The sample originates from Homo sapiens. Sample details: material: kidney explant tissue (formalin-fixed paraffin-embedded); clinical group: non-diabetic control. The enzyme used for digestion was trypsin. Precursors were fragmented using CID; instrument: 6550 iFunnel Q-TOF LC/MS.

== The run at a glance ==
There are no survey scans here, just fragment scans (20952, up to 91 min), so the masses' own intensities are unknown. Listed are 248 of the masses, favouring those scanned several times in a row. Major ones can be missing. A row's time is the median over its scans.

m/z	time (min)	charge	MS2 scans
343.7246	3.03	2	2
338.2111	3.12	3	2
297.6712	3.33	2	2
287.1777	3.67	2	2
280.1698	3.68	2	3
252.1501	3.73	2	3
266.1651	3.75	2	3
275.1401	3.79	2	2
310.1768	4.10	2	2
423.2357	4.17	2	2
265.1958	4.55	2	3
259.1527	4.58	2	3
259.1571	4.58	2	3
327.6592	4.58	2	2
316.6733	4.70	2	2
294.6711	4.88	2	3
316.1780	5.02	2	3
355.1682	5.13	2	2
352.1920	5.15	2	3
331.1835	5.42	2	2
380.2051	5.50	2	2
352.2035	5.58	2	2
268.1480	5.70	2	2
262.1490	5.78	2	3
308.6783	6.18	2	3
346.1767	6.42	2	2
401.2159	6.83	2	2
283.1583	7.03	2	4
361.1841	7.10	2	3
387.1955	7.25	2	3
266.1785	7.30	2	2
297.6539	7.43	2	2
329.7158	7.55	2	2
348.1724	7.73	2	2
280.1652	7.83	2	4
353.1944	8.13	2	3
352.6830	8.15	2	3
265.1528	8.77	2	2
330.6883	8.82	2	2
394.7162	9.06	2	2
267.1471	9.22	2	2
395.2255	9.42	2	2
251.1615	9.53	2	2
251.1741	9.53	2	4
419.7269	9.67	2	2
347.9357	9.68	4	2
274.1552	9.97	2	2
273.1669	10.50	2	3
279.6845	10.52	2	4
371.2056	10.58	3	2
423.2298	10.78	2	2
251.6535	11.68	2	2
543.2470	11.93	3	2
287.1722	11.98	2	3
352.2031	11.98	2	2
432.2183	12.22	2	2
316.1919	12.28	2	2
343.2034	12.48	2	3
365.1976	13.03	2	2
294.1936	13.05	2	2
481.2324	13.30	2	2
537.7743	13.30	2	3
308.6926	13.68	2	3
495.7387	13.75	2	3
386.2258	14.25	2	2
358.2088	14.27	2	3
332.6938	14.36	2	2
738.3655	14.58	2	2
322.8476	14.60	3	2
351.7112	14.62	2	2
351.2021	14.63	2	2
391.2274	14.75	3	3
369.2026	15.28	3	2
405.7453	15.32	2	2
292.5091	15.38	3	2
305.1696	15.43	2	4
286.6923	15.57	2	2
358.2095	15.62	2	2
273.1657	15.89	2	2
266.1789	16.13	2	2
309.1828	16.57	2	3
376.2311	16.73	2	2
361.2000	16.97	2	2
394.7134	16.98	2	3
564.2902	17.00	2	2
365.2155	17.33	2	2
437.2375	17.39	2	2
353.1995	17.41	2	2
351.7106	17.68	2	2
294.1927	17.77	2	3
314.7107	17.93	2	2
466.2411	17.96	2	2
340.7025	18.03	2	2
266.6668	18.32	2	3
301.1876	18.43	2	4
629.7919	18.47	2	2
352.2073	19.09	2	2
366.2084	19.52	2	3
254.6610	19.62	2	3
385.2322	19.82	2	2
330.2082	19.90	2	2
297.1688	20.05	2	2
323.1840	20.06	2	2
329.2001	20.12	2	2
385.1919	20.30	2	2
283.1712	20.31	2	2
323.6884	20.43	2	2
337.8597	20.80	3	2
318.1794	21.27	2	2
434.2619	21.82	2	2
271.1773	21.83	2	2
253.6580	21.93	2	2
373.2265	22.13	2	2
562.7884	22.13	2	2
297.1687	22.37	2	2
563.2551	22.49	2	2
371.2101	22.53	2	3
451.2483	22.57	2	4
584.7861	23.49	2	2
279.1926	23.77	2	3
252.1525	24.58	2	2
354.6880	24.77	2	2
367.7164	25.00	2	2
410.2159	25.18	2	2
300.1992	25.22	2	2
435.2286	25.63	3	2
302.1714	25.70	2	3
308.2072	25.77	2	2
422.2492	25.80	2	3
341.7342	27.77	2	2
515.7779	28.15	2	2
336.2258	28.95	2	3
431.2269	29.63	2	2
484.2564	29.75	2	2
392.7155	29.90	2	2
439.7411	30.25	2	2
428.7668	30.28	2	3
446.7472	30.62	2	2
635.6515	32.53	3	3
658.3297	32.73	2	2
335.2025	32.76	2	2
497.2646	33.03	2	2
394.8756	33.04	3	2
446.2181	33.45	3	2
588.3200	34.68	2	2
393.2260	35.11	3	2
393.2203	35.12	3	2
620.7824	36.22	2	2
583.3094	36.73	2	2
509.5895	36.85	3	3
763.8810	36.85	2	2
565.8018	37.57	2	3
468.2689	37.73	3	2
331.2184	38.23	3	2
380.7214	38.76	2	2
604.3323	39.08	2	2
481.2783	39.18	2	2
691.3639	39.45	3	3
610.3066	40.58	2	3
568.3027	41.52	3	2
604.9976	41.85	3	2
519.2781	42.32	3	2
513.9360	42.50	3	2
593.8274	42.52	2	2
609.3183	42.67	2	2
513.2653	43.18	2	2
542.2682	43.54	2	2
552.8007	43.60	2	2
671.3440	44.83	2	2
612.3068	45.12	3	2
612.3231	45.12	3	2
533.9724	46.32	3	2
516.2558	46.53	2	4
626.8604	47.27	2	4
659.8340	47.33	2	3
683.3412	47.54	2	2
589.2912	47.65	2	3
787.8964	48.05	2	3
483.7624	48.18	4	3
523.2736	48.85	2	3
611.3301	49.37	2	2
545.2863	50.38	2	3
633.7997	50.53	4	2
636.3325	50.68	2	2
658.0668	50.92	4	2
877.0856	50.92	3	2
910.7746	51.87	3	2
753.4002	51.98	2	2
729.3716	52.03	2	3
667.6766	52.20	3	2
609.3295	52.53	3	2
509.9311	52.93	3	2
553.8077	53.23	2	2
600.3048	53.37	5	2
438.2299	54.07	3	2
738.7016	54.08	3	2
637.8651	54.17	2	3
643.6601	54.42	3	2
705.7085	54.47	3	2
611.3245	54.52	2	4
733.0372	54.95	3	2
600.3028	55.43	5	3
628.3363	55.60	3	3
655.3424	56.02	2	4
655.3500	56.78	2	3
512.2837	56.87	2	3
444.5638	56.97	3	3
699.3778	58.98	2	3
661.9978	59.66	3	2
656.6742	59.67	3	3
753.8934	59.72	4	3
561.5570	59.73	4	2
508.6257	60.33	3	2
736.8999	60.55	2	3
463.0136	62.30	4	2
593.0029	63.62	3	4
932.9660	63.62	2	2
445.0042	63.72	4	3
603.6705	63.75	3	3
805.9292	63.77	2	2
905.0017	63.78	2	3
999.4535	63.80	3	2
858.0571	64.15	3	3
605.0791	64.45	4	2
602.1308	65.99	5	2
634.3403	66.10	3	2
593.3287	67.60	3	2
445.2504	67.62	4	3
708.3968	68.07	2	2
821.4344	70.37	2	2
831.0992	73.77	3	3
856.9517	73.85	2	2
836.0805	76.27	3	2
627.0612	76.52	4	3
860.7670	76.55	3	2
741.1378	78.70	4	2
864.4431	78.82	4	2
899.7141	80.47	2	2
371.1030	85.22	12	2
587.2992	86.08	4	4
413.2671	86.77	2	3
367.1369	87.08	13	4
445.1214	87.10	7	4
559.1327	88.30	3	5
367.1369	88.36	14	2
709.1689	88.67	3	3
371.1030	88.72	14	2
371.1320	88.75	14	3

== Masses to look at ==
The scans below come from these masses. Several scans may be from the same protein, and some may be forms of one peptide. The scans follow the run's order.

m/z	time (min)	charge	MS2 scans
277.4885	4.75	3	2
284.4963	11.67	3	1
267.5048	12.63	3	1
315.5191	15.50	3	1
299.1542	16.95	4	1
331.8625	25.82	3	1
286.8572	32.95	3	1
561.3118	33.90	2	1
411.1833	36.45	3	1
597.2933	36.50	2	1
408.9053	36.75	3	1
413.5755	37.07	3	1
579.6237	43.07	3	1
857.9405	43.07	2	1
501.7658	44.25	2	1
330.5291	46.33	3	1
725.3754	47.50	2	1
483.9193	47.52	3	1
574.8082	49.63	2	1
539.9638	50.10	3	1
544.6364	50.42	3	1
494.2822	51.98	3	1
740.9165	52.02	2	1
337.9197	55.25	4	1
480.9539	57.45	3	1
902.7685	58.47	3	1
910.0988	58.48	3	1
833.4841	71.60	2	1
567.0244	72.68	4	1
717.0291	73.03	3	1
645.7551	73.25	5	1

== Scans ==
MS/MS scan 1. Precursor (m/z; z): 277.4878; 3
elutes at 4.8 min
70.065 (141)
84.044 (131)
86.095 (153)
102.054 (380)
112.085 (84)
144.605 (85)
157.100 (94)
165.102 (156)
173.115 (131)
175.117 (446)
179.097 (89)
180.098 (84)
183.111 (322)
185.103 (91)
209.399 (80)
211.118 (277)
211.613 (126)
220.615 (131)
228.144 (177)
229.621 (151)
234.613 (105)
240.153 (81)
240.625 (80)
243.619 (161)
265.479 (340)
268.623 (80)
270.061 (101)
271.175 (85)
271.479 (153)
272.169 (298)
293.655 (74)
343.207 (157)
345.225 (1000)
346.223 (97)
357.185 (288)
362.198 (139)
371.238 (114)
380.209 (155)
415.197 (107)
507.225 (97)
Candidates, best first:
#1 AREEGIR - likely, 65%
#2 AREEGLR - long shot, 35%
Interpreted peaks for the first candidate: y1 at 175.117; y2++ at 144.605; y3 at 345.225; y3++ at 173.115; y6++ at 380.209; b2 at 228.144; b3 at 357.185; b3++ at 179.097; b4++ at 243.619; y2-NH3 at 271.175; b2-NH3 at 211.118; b4-H2O++ at 234.613; imm E-H2O at 84.044; imm L/I at 86.095; imm E at 102.054; imm R-NH3 at 112.085

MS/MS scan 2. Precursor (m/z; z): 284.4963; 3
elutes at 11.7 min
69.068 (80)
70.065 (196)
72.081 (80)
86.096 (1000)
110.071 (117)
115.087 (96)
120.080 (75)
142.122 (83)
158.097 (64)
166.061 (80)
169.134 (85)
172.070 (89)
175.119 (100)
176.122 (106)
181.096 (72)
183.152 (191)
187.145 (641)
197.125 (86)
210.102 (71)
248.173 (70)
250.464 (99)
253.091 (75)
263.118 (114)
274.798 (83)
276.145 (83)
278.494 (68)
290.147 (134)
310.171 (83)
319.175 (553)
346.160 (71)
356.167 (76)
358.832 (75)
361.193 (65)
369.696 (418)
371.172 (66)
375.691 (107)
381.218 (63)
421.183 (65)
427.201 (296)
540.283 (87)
Candidates, best first:
#1 LTPIHDR - near certain, 99%
Interpreted peaks: y1 at 175.119; y2 at 290.147; y3 at 427.201; y4 at 540.283; y5++ at 319.175; y6++ at 369.696; y5-H2O++ at 310.171; b2-H2O at 197.125; a2 at 187.145; parent-H2O+++ at 278.494; int. HD at 253.091; imm P at 70.065; imm L/I at 86.096; imm H at 110.071

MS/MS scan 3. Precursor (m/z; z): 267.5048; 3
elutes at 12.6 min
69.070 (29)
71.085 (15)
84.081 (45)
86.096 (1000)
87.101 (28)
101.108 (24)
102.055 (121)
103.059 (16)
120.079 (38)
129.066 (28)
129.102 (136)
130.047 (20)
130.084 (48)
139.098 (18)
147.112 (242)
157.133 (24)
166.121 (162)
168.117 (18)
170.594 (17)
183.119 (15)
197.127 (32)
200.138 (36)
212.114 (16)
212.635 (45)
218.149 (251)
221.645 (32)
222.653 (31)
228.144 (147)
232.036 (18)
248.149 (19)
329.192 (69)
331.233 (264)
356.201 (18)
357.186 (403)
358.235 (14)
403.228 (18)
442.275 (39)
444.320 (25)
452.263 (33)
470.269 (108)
Candidates, best first:
#1 RAEILAK - very likely, 95%
Interpreted peaks: y1 at 147.112; y2 at 218.149; y3 at 331.233; y3++ at 166.121; y4 at 444.320; b2 at 228.144; b3 at 357.186; b4 at 470.269; y1-H2O at 129.102; y2-H2O at 200.138; b4-H2O at 452.263; a3 at 329.192; a4 at 442.275; imm K-NH3 at 84.081; imm L/I at 86.096; imm K at 101.108; imm E at 102.055; imm E isotope at 103.059

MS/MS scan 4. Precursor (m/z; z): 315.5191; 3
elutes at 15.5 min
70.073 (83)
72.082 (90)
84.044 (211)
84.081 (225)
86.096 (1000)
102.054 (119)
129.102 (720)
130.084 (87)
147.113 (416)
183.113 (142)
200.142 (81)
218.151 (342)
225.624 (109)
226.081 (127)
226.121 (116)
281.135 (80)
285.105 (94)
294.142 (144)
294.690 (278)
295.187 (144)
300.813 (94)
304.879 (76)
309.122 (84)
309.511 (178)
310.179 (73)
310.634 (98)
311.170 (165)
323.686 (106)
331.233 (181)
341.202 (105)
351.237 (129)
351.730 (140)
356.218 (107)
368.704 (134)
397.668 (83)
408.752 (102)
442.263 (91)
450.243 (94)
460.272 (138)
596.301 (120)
Candidates, best first:
#1 ENLKEIAK - near certain, 99%
Interpreted peaks: y1 at 147.113; y2 at 218.151; y3 at 331.233; y4 at 460.272; y5++ at 294.690; y6++ at 351.237; y1-H2O at 129.102; y1-NH3 at 130.084; y4-H2O at 442.263; b2-H2O at 226.081; b5-H2O at 596.301; a1 at 102.054; parent-H2O+++ at 309.511; imm E-H2O at 84.044; imm K-NH3 at 84.081; imm L/I at 86.096

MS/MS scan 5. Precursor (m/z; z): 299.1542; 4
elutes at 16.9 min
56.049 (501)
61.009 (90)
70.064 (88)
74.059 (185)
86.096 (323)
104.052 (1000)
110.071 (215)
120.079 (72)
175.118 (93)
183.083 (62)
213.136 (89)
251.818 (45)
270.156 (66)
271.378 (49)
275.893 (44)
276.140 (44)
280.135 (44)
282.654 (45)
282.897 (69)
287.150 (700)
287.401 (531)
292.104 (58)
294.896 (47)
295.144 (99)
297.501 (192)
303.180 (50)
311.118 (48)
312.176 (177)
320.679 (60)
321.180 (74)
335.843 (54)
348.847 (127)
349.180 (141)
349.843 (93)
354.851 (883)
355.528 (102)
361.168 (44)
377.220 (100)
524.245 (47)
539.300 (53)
Candidates, best first:
#1 MGDHLTNLHR - very likely, 90%
Interpreted peaks: y1 at 175.118; y2 at 312.176; y3++ at 213.136; y4 at 539.300; y4++ at 270.156; y5++ at 320.679; y6++ at 377.220; y6+++ at 251.818; y7+++ at 297.501; y8+++ at 335.843; y9+++ at 354.851; parent-NH3++++ at 294.896; imm T at 74.059; imm L/I at 86.096; imm M at 104.052; imm H at 110.071

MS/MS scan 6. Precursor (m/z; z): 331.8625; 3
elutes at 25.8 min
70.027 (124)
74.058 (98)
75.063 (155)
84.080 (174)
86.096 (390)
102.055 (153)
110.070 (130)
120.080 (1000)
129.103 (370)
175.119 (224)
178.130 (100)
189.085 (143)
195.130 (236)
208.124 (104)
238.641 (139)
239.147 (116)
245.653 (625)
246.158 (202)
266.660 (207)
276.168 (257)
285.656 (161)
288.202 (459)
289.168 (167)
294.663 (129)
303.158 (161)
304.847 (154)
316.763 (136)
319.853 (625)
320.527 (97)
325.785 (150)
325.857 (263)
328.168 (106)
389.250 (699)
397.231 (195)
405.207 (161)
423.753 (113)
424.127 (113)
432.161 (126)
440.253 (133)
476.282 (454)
Candidates, best first:
#1 FKELSTLR - near certain, 99%
Interpreted peaks: y1 at 175.119; y2 at 288.202; y3 at 389.250; y3++ at 195.130; y4 at 476.282; y4++ at 238.641; y7++ at 423.753; b2 at 276.168; b3 at 405.207; parent-H2O+++ at 325.857; int. ST at 189.085; imm K-NH3 at 84.080; imm L/I at 86.096; imm E at 102.055; imm F at 120.080

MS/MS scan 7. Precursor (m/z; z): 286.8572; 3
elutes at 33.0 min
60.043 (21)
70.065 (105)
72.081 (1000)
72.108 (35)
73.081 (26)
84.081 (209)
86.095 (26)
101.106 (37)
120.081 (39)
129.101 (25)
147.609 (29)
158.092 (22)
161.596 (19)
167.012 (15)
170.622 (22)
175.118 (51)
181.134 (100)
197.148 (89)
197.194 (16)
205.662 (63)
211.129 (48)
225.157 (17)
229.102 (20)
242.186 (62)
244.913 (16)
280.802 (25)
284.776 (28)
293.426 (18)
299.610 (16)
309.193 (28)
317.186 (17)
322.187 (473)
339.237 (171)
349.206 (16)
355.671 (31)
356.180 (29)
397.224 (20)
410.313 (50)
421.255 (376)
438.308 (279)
Candidates, best first:
#1 KIPVVFR - very likely, 95%
Interpreted peaks: y1 at 175.118; y2 at 322.187; y2++ at 161.596; y3 at 421.255; y3++ at 211.129; y5++ at 309.193; b2 at 242.186; b3 at 339.237; b4 at 438.308; y1-NH3 at 158.092; b2-NH3 at 225.157; a1 at 101.106; a4 at 410.313; imm P at 70.065; imm V at 72.081; imm K-NH3 at 84.081; imm L/I at 86.095; imm F at 120.081

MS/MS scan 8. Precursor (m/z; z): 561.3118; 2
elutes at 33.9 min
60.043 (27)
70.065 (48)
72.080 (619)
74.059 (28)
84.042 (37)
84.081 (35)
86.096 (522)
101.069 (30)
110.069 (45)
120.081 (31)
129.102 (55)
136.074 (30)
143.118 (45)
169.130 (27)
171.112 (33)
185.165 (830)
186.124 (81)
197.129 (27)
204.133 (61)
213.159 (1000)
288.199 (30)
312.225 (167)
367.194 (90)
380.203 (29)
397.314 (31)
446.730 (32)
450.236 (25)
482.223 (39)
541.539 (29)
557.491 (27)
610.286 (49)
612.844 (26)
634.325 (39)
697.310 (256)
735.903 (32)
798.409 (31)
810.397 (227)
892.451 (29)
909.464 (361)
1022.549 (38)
Candidates, best first:
#1 VLVLSQDYGK - near certain, 99%
Interpreted peaks: y2 at 204.133; y3 at 367.194; y4 at 482.223; y5 at 610.286; y6 at 697.310; y7 at 810.397; y8 at 909.464; y9 at 1022.549; b2 at 213.159; b3 at 312.225; y1-H2O at 129.102; y2-H2O at 186.124; a2 at 185.165; imm S at 60.043; imm V at 72.080; imm K-NH3 at 84.081; imm L/I at 86.096; imm Y at 136.074

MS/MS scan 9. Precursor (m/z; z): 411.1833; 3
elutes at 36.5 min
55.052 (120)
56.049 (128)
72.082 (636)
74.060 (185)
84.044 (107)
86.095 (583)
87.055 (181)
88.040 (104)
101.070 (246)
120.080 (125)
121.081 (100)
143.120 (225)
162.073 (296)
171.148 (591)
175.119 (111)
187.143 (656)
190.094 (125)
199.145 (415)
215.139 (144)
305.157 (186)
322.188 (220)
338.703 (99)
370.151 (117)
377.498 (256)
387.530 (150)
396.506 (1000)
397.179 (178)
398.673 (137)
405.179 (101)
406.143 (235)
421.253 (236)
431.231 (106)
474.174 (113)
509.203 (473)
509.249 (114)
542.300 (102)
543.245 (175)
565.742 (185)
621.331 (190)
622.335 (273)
Candidates, best first:
#1 TLADAEGDVFR and a calcium ion in place of two protons (+37.947 Da), position not fixed by the fragments - very likely, 90%
Interpreted peaks: y1 at 175.119; y2 at 322.188; y3 at 421.253; y9++ at 509.203; y10++ at 565.742; y10+++ at 377.498; b2 at 215.139; y2-NH3 at 305.157; a1 at 74.060; a2 at 187.143; parent-H2O+++ at 405.179; imm V at 72.082; imm E-H2O at 84.044; imm L/I at 86.095; imm D at 88.040; imm F at 120.080

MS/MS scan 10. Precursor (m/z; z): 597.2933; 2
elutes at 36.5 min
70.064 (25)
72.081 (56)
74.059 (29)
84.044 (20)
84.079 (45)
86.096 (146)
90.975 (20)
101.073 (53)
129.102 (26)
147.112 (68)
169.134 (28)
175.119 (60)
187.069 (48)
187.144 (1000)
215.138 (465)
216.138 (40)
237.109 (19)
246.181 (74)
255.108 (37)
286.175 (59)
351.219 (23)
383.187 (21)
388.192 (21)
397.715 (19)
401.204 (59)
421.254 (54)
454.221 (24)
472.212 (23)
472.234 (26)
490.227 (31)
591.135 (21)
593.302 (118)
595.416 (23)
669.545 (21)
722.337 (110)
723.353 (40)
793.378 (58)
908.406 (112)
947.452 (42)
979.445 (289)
Relative to scan 9, this peptide measures about 37.96 Da lighter. Recurring here: that scan's b2, y1 and y3. Moved by the same mass, divided by the ion's charge: that scan's y9++ to 490.227.
Candidates, best first:
#1 TLADAEGDVFR - near certain, 99%
Interpreted peaks: y1 at 175.119; y3 at 421.254; y5 at 593.302; y6 at 722.337; y7 at 793.378; y8 at 908.406; y9 at 979.445; y9++ at 490.227; b2 at 215.138; b3 at 286.175; b4 at 401.204; b5 at 472.234; y7-H2O++ at 388.192; b4-H2O at 383.187; b5-H2O at 454.221; a1 at 74.059; a2 at 187.144; int. AD at 187.069; imm V at 72.081; imm E-H2O at 84.044; imm L/I at 86.096

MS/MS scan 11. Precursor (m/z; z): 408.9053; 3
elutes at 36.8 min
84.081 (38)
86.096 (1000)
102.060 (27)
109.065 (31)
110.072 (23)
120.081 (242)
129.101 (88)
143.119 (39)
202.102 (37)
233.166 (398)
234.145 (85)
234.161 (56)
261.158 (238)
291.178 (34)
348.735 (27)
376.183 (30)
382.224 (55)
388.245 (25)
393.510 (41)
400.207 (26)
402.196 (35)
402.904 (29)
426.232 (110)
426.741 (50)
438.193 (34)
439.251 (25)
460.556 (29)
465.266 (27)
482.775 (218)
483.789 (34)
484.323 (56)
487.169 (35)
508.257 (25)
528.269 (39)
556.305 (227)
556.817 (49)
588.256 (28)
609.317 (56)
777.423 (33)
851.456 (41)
Candidates, best first:
#1 LFIGGKFVESK - near certain, 99%
Interpreted peaks: y2 at 234.145; y5 at 609.317; y8 at 851.456; y8++ at 426.232; y9++ at 482.775; y10++ at 556.305; b2 at 261.158; b7++ at 382.224; y1-H2O at 129.101; y7-NH3 at 777.423; a2 at 233.166; parent-H2O+++ at 402.904; int. FVE at 376.183; imm K-NH3 at 84.081; imm L/I at 86.096; imm F at 120.081

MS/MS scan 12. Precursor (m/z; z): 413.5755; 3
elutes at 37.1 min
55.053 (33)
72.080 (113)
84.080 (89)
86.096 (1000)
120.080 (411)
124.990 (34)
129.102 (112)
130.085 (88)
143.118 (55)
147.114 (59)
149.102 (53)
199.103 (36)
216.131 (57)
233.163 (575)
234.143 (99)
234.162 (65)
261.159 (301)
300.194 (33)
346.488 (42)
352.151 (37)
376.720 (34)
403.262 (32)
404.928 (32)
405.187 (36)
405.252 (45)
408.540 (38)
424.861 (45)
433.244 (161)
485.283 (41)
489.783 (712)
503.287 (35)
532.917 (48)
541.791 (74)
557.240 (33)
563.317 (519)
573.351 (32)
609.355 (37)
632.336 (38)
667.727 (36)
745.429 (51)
Compared with scan 11, this peptide measures about 14.01 Da heavier. The peaks in common include scan 11's b2 and y2. Moved by the same mass, divided by the ion's charge: scan 11's y8++ to 433.244, y9++ to 489.783, y10++ to 563.317.
Candidates, best first:
#1 LFIGGK(me)FVESK - likely, 65%
#2 LFIGGKFVE(me)SK - long shot, 15%
Interpreted peaks for the first candidate: y1 at 147.114; y2 at 234.143; y8++ at 433.244; y9++ at 489.783; y10++ at 563.317; b2 at 261.159; b9++ at 503.287; y1-H2O at 129.102; y1-NH3 at 130.085; y2-H2O at 216.131; a2 at 233.163; imm V at 72.080; imm K-NH3 at 84.080; imm L/I at 86.096; imm F at 120.080

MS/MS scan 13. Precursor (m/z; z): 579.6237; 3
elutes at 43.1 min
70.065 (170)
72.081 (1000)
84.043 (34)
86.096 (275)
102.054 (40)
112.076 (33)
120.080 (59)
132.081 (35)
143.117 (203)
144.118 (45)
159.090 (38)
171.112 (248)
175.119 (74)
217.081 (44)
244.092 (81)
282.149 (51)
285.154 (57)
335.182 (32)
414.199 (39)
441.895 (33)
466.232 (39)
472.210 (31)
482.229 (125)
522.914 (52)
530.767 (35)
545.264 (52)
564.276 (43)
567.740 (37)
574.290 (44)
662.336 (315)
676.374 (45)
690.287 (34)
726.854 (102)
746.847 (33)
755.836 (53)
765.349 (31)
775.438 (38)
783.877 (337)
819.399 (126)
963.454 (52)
Candidates, best first: no peptide assigned

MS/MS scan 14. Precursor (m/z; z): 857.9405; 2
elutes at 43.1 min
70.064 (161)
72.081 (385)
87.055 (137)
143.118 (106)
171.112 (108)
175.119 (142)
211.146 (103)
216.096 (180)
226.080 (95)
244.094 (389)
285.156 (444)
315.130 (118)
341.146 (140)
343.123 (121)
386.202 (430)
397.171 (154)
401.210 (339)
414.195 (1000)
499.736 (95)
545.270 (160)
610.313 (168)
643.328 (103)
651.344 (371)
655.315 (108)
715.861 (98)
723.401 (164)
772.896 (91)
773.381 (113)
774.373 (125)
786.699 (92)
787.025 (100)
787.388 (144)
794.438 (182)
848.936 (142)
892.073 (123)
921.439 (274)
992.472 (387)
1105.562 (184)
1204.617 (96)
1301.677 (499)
Candidates, best first:
#1 VANEPVLAFTQGSPER - near certain, 99%
Interpreted peaks: y1 at 175.119; y3 at 401.210; y5 at 545.270; y7 at 774.373; y8 at 921.439; y9 at 992.472; y10 at 1105.562; y11 at 1204.617; y12 at 1301.677; y12++ at 651.344; y13++ at 715.861; y14++ at 772.896; b2 at 171.112; b3 at 285.156; b4 at 414.195; b6 at 610.313; b7 at 723.401; b8 at 794.438; y6-H2O at 655.315; b4-NH3 at 397.171; a2 at 143.118; a4 at 386.202; parent-H2O++ at 848.936; int. NE-CO at 216.096; int. NE-H2O at 226.080; int. NE at 244.094; int. ANE at 315.130; int. NEP at 341.146; imm P at 70.064; imm V at 72.081; imm N at 87.055

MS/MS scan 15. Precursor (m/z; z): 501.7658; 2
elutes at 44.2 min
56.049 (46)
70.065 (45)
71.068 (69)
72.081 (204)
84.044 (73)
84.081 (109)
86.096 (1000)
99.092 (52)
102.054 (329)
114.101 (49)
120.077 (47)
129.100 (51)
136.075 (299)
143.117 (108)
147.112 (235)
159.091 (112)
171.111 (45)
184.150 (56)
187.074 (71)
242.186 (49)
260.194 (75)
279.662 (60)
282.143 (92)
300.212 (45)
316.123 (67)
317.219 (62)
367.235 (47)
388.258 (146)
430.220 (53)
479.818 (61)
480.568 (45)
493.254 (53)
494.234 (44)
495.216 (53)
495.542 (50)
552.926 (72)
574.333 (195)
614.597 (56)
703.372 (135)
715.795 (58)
Candidates, best first:
#1 EGLEWAGLK - near certain, 99%
Interpreted peaks: y1 at 147.112; y2 at 260.194; y3 at 317.219; y4 at 388.258; y5 at 574.333; y6 at 703.372; b2 at 187.074; y1-H2O at 129.100; y2-H2O at 242.186; b3-H2O at 282.143; a1 at 102.054; parent-NH3++ at 493.254; int. GL-CO at 143.117; int. GL at 171.111; imm E-H2O at 84.044; imm K-NH3 at 84.081; imm L/I at 86.096; imm W at 159.091

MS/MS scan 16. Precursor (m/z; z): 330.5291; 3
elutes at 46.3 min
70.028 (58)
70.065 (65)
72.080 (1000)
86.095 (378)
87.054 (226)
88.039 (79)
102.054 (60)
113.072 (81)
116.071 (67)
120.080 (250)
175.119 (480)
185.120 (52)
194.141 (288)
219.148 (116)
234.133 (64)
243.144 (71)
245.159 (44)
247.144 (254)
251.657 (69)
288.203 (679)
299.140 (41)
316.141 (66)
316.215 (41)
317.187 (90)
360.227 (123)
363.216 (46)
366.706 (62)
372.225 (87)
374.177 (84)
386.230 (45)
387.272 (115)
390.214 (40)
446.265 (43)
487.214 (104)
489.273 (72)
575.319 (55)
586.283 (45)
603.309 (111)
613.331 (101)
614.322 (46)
Candidates, best first:
#1 VFLENVIR - near certain, 99%
Interpreted peaks: y1 at 175.119; y2 at 288.203; y3 at 387.272; y3++ at 194.141; y6++ at 372.225; b2 at 247.144; b3 at 360.227; b4 at 489.273; b5 at 603.309; y5-NH3 at 613.331; y6-H2O++ at 363.216; b5-NH3 at 586.283; a2 at 219.148; a5 at 575.319; imm V at 72.080; imm L/I at 86.095; imm N at 87.054; imm E at 102.054; imm F at 120.080

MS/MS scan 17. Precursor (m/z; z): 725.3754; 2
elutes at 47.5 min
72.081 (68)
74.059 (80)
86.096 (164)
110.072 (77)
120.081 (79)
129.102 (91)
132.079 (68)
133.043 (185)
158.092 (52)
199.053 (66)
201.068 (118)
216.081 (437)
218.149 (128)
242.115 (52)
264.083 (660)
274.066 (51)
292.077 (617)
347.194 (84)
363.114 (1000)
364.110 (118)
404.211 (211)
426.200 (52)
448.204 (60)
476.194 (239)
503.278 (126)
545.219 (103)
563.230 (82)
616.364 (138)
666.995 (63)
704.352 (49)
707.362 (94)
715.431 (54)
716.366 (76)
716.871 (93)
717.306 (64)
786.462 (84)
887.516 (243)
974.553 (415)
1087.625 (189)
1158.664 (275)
Candidates, best first:
#1 C(cam)MALSTAVLVGEAK - near certain, 99%
Interpreted peaks: y2 at 218.149; y3 at 347.194; y4 at 404.211; y5 at 503.278; y6 at 616.364; y7 at 715.431; y8 at 786.462; y9 at 887.516; y10 at 974.553; y11 at 1087.625; y12 at 1158.664; b2 at 292.077; b3 at 363.114; b4 at 476.194; b5 at 563.230; y1-H2O at 129.102; b2-H2O at 274.066; b5-H2O at 545.219; b7-H2O at 717.306; a1 at 133.043; a2 at 264.083; a4 at 448.204; parent-H2O++ at 716.366; imm V at 72.081; imm T at 74.059; imm L/I at 86.096; parent-H2O++ isotope at 716.871

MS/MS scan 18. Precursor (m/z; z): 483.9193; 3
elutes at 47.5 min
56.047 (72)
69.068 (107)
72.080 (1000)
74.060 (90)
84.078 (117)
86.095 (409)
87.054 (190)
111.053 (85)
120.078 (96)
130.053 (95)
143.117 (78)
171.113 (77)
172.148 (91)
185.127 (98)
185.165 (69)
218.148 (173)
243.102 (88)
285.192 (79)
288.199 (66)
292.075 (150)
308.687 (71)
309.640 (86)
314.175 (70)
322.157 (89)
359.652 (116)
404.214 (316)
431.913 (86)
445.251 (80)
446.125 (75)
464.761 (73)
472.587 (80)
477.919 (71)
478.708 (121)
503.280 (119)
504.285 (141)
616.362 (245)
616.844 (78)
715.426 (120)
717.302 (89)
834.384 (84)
Same neutral mass as scan 17, in a different charge state and at about the same time. The peaks in common include that scan's b2, y2, y4, y5, y6 and y7.
Candidates, best first:
#1 C(cam)MALSTAVLVGEAK - near certain, 99%
Interpreted peaks: y1++ at 74.060; y2 at 218.148; y4 at 404.214; y5 at 503.280; y6 at 616.362; y6++ at 308.687; y7 at 715.426; b2 at 292.075; b8 at 834.384; b7-H2O at 717.302; parent-H2O+++ at 477.919; int. AV-CO at 143.117; int. AV at 171.113; int. AL at 185.127; imm V at 72.080; imm L/I at 86.095

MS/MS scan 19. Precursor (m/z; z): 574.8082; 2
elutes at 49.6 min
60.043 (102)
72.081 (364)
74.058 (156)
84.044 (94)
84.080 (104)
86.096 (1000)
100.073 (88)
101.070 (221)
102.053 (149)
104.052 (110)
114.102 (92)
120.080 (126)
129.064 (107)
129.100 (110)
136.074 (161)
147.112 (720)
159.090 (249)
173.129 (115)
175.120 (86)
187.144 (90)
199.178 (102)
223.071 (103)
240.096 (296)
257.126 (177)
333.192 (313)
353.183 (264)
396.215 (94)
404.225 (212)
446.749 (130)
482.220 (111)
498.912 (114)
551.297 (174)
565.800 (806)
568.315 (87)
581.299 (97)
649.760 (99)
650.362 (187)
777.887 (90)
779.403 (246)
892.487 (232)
Candidates, best first:
#1 QQLEVFAWK - near certain, 99%
Interpreted peaks: y1 at 147.112; y2 at 333.192; y3 at 404.225; y4 at 551.297; y5 at 650.362; y6 at 779.403; y7 at 892.487; y7++ at 446.749; b2 at 257.126; b2-NH3 at 240.096; b3-NH3 at 353.183; b4-NH3 at 482.220; b5-NH3 at 581.299; a1 at 101.070; parent-H2O++ at 565.800; imm V at 72.081; imm E-H2O at 84.044; imm K-NH3 at 84.080; imm L/I at 86.096; imm E at 102.053; imm F at 120.080; imm W at 159.090

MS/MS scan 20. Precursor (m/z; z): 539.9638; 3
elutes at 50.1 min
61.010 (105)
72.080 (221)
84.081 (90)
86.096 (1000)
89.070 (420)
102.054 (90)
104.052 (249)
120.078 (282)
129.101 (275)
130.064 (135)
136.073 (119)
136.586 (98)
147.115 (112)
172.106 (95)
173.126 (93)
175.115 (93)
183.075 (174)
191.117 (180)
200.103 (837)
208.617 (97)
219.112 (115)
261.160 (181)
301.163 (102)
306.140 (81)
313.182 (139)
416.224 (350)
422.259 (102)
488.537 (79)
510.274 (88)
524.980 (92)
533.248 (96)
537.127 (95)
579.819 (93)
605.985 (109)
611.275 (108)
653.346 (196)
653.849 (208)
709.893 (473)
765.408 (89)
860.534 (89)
Candidates, best first:
#1 AQIFLKAADMLSGPR - very likely, 90%
Interpreted peaks: y4 at 416.224; y4++ at 208.617; y11++ at 579.819; y12++ at 653.346; y13++ at 709.893; b2 at 200.103; b3 at 313.182; b8++ at 422.259; y14-NH3++ at 765.408; b2-NH3 at 183.075; a2 at 172.106; int. IF at 261.160; imm K-NH3 at 84.081; imm L/I at 86.096; imm M at 104.052; imm F at 120.078; y12++ isotope at 653.849

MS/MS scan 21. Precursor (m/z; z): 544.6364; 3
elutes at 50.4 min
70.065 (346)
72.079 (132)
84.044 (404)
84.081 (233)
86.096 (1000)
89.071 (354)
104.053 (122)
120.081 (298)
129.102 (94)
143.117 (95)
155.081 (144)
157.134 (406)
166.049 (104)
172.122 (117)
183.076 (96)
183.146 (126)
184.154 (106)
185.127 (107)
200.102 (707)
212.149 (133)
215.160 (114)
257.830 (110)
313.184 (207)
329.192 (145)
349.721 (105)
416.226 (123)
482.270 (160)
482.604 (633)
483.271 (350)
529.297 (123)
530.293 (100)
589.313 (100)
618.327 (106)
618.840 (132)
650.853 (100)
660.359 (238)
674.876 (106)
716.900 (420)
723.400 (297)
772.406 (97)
Candidates, best first:
#1 AQIFLK(me)AADMLSGPR - long shot, 25%
#2 AQIFLKAAD(me)MLSGPR - long shot, 5%
Interpreted peaks for the first candidate: y3 at 329.192; y4 at 416.226; y6 at 660.359; y10++ at 530.293; y13++ at 716.900; b2 at 200.102; b3 at 313.184; y14-NH3++ at 772.406; b2-NH3 at 183.076; b6-NH3++ at 349.721; int. GP at 155.081; imm P at 70.065; imm Q-NH3 at 84.044; imm L/I at 86.096; imm M at 104.053; imm F at 120.081

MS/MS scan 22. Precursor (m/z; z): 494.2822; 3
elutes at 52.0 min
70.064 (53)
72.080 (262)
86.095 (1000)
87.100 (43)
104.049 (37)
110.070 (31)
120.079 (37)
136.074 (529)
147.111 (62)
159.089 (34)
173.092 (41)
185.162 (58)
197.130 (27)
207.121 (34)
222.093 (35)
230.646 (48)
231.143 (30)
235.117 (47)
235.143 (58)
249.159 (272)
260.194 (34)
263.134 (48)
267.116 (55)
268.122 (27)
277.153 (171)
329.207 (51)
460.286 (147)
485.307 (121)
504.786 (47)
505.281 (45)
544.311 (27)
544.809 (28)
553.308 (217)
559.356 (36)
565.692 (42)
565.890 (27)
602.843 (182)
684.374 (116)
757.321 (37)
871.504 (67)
Candidates, best first:
#1 LYVPHSLWPQIK - near certain, 99%
Interpreted peaks: y1 at 147.111; y2 at 260.194; y4 at 485.307; y7 at 871.504; y8++ at 504.786; y9++ at 553.308; y10++ at 602.843; y11++ at 684.374; b2 at 277.153; a2 at 249.159; int. VP at 197.130; int. PH-CO at 207.121; int. PH at 235.117; imm P at 70.064; imm V at 72.080; imm L/I at 86.095; imm H at 110.070; imm Y at 136.074; imm W at 159.089; imm L/I isotope at 87.100

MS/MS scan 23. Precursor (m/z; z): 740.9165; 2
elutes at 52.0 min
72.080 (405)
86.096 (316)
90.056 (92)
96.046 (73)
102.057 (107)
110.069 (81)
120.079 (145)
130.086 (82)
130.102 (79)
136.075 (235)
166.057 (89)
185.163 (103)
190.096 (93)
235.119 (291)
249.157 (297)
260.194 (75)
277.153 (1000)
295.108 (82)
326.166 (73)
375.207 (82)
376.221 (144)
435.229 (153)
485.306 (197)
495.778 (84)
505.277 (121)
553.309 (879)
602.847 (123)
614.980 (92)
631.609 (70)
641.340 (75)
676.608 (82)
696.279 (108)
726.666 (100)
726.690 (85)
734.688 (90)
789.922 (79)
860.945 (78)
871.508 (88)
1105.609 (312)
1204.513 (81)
The same neutral mass as scan 22, in a different charge state and at about the same time. Shared peaks include that scan's b2, y2, y4, y9++ and y10++.
Candidates, best first:
#1 LYVPHSLWPQIK - very likely, 90%
Interpreted peaks: y2 at 260.194; y4 at 485.306; y9 at 1105.609; y9++ at 553.309; y10++ at 602.847; b2 at 277.153; b3 at 376.221; y1-NH3 at 130.086; y8-H2O++ at 495.778; a2 at 249.157; int. PH at 235.119; imm V at 72.080; imm L/I at 86.096; imm H at 110.069; imm Y at 136.075

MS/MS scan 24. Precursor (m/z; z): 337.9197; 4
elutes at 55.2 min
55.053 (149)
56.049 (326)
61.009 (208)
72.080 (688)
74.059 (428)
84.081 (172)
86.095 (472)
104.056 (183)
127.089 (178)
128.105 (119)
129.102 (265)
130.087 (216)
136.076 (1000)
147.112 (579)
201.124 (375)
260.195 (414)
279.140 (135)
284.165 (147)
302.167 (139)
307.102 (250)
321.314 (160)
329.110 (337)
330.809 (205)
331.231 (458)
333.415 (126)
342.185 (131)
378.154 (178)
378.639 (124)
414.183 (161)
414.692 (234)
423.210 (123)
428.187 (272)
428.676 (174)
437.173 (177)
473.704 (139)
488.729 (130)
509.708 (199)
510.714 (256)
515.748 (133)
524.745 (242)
Candidates, best first:
#1 TVTAMDVVYALK and a calcium ion in place of two protons (+37.947 Da), position not fixed by the fragments - very likely, 90%
Interpreted peaks: y1 at 147.112; y1++ at 74.059; y2 at 260.195; y3 at 331.231; y7++ at 423.210; y8++ at 488.729; b2 at 201.124; b3 at 302.167; y1-H2O at 129.102; y1-NH3 at 130.087; y7-NH3++ at 414.692; b3-H2O at 284.165; parent-H2O++++ at 333.415; imm V at 72.080; imm K-NH3 at 84.081; imm L/I at 86.095; imm Y at 136.076

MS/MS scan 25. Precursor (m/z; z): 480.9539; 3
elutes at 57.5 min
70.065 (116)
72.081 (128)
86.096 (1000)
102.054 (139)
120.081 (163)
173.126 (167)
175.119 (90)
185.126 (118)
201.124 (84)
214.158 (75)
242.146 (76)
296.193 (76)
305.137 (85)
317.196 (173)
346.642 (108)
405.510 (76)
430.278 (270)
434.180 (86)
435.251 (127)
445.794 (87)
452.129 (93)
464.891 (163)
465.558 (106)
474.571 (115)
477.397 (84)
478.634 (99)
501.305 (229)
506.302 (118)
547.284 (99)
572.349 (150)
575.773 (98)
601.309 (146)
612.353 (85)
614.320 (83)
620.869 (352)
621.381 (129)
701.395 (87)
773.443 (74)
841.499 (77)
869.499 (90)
Candidates, best first:
#1 SLLNKAIEAALAAR - near certain, 99%
Interpreted peaks: y1 at 175.119; y3 at 317.196; y4 at 430.278; y5 at 501.305; y6 at 572.349; y7 at 701.395; y12++ at 620.869; b2 at 201.124; b8 at 869.499; b8++ at 435.251; b10++ at 506.302; y12-NH3++ at 612.353; b3-H2O at 296.193; a2 at 173.126; imm L/I at 86.096; imm E at 102.054

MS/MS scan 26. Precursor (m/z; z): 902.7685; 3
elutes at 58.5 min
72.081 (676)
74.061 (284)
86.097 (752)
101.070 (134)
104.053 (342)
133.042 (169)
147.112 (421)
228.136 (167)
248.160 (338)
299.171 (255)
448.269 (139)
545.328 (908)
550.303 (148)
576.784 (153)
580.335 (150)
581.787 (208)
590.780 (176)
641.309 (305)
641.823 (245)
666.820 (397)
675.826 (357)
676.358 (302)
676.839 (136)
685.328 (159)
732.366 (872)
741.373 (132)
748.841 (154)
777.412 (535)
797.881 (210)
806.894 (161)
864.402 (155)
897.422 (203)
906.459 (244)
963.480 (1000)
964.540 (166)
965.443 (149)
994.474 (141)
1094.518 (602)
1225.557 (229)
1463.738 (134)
Candidates, best first:
#1 GLQVVEHAC(cam)SVTSLMMGETMPSITK - near certain, 99%
Interpreted peaks: y1 at 147.112; y1++ at 74.061; y2 at 248.160; y4 at 448.269; y5 at 545.328; y6 at 676.358; y7 at 777.412; y8 at 906.459; y9 at 963.480; y10 at 1094.518; y11 at 1225.557; b3 at 299.171; b9 at 994.474; b12++ at 641.309; b14++ at 741.373; b15++ at 806.894; b18++ at 965.443; b11-H2O++ at 581.787; b13-H2O++ at 675.826; b14-H2O at 1463.738; b14-H2O++ at 732.366; b15-H2O++ at 797.881; int. QV at 228.136; imm V at 72.081; imm L/I at 86.097; imm Q at 101.070; imm M at 104.053; imm C(cam) at 133.042

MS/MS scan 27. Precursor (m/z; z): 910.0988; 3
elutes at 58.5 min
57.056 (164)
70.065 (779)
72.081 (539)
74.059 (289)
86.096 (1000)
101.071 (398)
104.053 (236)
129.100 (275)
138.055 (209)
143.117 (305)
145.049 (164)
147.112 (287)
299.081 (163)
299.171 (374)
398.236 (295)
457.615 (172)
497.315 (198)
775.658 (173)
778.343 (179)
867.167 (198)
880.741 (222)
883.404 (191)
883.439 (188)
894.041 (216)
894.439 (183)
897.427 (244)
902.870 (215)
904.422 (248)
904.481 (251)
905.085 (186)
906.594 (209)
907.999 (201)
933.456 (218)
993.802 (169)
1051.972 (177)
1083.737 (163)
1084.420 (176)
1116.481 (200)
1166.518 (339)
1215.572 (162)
Candidates, best first: unassigned

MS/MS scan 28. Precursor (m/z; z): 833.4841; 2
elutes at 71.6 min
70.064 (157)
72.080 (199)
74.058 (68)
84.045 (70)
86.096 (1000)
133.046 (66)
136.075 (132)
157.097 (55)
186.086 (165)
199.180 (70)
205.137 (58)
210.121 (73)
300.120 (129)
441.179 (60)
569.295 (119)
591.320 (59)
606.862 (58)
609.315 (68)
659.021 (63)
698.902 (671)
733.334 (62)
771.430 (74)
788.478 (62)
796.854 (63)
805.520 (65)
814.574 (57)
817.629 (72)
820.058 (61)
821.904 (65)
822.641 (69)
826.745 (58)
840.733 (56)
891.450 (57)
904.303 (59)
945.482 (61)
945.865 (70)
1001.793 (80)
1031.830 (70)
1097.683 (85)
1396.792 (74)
Candidates, best first:
#1 VGIPSDPLVSIGALISK - very likely, 90%
Interpreted peaks: y8 at 788.478; y11 at 1097.683; y12++ at 606.862; y14 at 1396.792; y14++ at 698.902; b2 at 157.097; b6 at 569.295; int. PSD at 300.120; imm P at 70.064; imm V at 72.080; imm L/I at 86.096

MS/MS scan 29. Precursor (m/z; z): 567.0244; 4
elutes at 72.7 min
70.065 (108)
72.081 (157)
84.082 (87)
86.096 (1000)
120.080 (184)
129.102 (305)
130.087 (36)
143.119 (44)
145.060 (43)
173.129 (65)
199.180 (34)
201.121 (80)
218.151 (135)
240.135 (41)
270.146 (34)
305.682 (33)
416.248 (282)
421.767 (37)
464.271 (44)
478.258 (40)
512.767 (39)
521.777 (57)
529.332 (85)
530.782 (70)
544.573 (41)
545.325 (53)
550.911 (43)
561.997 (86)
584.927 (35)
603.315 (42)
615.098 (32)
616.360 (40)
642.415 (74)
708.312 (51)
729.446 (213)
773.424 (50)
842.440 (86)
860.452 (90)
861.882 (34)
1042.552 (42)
Candidates, best first:
#1 IKVGDPAEDFGTFFSAVIDAK with a calcium ion in place of two protons (+37.947 Da) (unlocalised) - toss-up, 40%
Interpreted peaks: y2 at 218.151; y5 at 545.325; y6 at 616.360; b6++ at 305.682; b13++ at 708.312; y1-H2O at 129.102; y1-NH3 at 130.087; y2-NH3 at 201.121; imm P at 70.065; imm V at 72.081; imm K-NH3 at 84.082; imm L/I at 86.096; imm F at 120.080

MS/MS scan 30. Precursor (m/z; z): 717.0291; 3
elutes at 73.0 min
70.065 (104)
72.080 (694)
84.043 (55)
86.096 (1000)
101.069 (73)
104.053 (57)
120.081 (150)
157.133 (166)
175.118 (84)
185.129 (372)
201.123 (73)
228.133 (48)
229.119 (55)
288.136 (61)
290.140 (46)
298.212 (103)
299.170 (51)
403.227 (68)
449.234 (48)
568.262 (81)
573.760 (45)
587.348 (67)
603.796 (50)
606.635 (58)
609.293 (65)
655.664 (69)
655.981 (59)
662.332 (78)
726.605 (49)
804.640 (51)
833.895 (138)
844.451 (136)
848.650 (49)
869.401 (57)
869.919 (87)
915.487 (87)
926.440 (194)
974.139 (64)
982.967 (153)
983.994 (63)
Candidates, best first:
#1 ALINADELASDVAGAEALLDR with a sodium ion in place of a proton (+21.982 Da); the site is not settled - toss-up, 40%
Interpreted peaks: y1 at 175.118; y3 at 403.227; y5 at 587.348; y8 at 844.451; y9 at 915.487; y16++ at 833.895; y17++ at 869.401; y18++ at 926.440; y19++ at 982.967; b2 at 185.129; b3 at 298.212; y9-H2O++ at 449.234; a2 at 157.133; int. LD-CO at 201.123; int. IN at 228.133; int. LD at 229.119; int. INA at 299.170; imm V at 72.080; imm E-H2O at 84.043; imm L/I at 86.096

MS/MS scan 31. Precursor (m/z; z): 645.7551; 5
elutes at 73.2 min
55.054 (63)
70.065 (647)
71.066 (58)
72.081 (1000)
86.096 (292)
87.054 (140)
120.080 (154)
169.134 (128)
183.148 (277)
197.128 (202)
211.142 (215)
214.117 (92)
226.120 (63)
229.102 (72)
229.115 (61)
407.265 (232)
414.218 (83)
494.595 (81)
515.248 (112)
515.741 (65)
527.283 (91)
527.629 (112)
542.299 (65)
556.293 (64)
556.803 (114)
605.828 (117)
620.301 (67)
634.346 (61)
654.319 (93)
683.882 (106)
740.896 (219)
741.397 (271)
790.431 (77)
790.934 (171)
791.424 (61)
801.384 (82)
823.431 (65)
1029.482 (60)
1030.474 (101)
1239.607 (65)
Candidates, best first:
#1 KYAHLVDVGQVGVNVPIPVPLPMFSFTGSR - very likely, 90%
Interpreted peaks: y6 at 654.319; y7 at 801.384; y9 at 1029.482; y9++ at 515.248; y11 at 1239.607; y11++ at 620.301; y15++ at 823.431; b7++ at 414.218; b10++ at 556.293; b11++ at 605.828; b12++ at 634.346; b13++ at 683.882; b14++ at 740.896; b15++ at 790.431; b15+++ at 527.283; int. VP-CO at 169.134; int. PI-CO at 183.148; int. VP at 197.128; int. PI at 211.142; int. VN at 214.117; int. VPIP at 407.265; imm P at 70.065; imm V at 72.081; imm L/I at 86.096; imm N at 87.054; imm F at 120.080; b14++ isotope at 741.397

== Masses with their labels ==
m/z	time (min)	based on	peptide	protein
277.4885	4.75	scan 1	AREEGIR (I or L uncertain)	COL6A2 (or a close relative)
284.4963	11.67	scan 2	LTPIHDR	PSMB6
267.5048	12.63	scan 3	RAEILAK	ALDH4A1
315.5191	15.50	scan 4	ENLKEIAK	ALDH6A1
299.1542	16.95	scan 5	MGDHLTNLHR	FTL
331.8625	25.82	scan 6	FKELSTLR	SPTAN1
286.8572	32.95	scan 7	KIPVVFR	ESD
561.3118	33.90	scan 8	VLVLSQDYGK	SPTBN1
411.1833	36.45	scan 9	TLADAEGDVFR with a calcium ion in place of two protons (+37.947 Da); the site is not settled	ALDH6A1
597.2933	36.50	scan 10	TLADAEGDVFR	ALDH6A1
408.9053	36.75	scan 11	LFIGGKFVESK	ALDH6A1
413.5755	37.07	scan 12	LFIGGK(me)FVESK (uncertain)	ALDH6A1, if the peptide is right
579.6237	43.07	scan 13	unknown	-
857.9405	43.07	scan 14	VANEPVLAFTQGSPER	ALDH4A1
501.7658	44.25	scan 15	EGLEWAGLK	BHMT2
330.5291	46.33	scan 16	VFLENVIR	H4C1
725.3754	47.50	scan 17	C(cam)MALSTAVLVGEAK	ALDH6A1
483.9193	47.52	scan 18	C(cam)MALSTAVLVGEAK	ALDH6A1
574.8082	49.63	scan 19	QQLEVFAWK	BHMT2
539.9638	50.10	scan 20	AQIFLKAADMLSGPR	ALDH4A1
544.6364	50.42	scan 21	AQIFLK(me)AADMLSGPR (only a guess)	ALDH4A1, if the peptide is right
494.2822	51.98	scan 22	LYVPHSLWPQIK	ALDH4A1
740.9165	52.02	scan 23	LYVPHSLWPQIK	ALDH4A1
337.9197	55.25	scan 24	TVTAMDVVYALK with a calcium ion in place of two protons (+37.947 Da) (unlocalised)	H4C1
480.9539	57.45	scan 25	SLLNKAIEAALAAR	ALDH4A1
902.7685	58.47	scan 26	GLQVVEHAC(cam)SVTSLMMGETMPSITK	ALDH6A1
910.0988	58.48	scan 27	unknown	-
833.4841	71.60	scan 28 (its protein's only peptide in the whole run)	VGIPSDPLVSIGALISK	ALDH8A1 (rests on one peptide)
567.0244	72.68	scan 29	IKVGDPAEDFGTFFSAVIDAK + a calcium ion in place of two protons (+37.947 Da) (site open) (only a guess)	ALDH4A1, if the peptide is right
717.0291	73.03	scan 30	ALINADELASDVAGAEALLDR with a sodium ion in place of a proton (+21.982 Da); the site is not settled (only a guess)	SPTAN1, if the peptide is right
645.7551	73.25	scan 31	KYAHLVDVGQVGVNVPIPVPLPMFSFTGSR	ALDH6A1

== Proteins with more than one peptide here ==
- Scans 3, 14, 20, 22, 23 and 25: 5 peptides of Delta-1-pyrroline-5-carboxylate dehydrogenase, mitochondrial (ALDH4A1, P30038). These scans cover residues 32-47, 100-113, 125-146 and 354-365 of its 563 residues. Scans 21 and 29 may belong here too.
- Scans 4, 9, 10, 11, 17, 18, 26 and 31: 6 peptides of Methylmalonate-semialdehyde/malonate-semialdehyde dehydrogenase [acylating], mitochondrial (ALDH6A1, Q02252). These scans cover residues 42-52, 114-121, 130-165, 317-330 and 459-488 of its 535 residues. Scan 12 may belong here too.
- Scans 15 and 19: 2 peptides of S-methylmethionine--homocysteine S-methyltransferase BHMT2 (BHMT2, Q9H2M3). These scans cover residues 134-142 and 224-232 of its 363 residues.
- Scans 16 and 24: 2 peptides of Histone H4 (H4C1, P62805). These scans cover residues 61-68 and 81-92 of its 103 residues.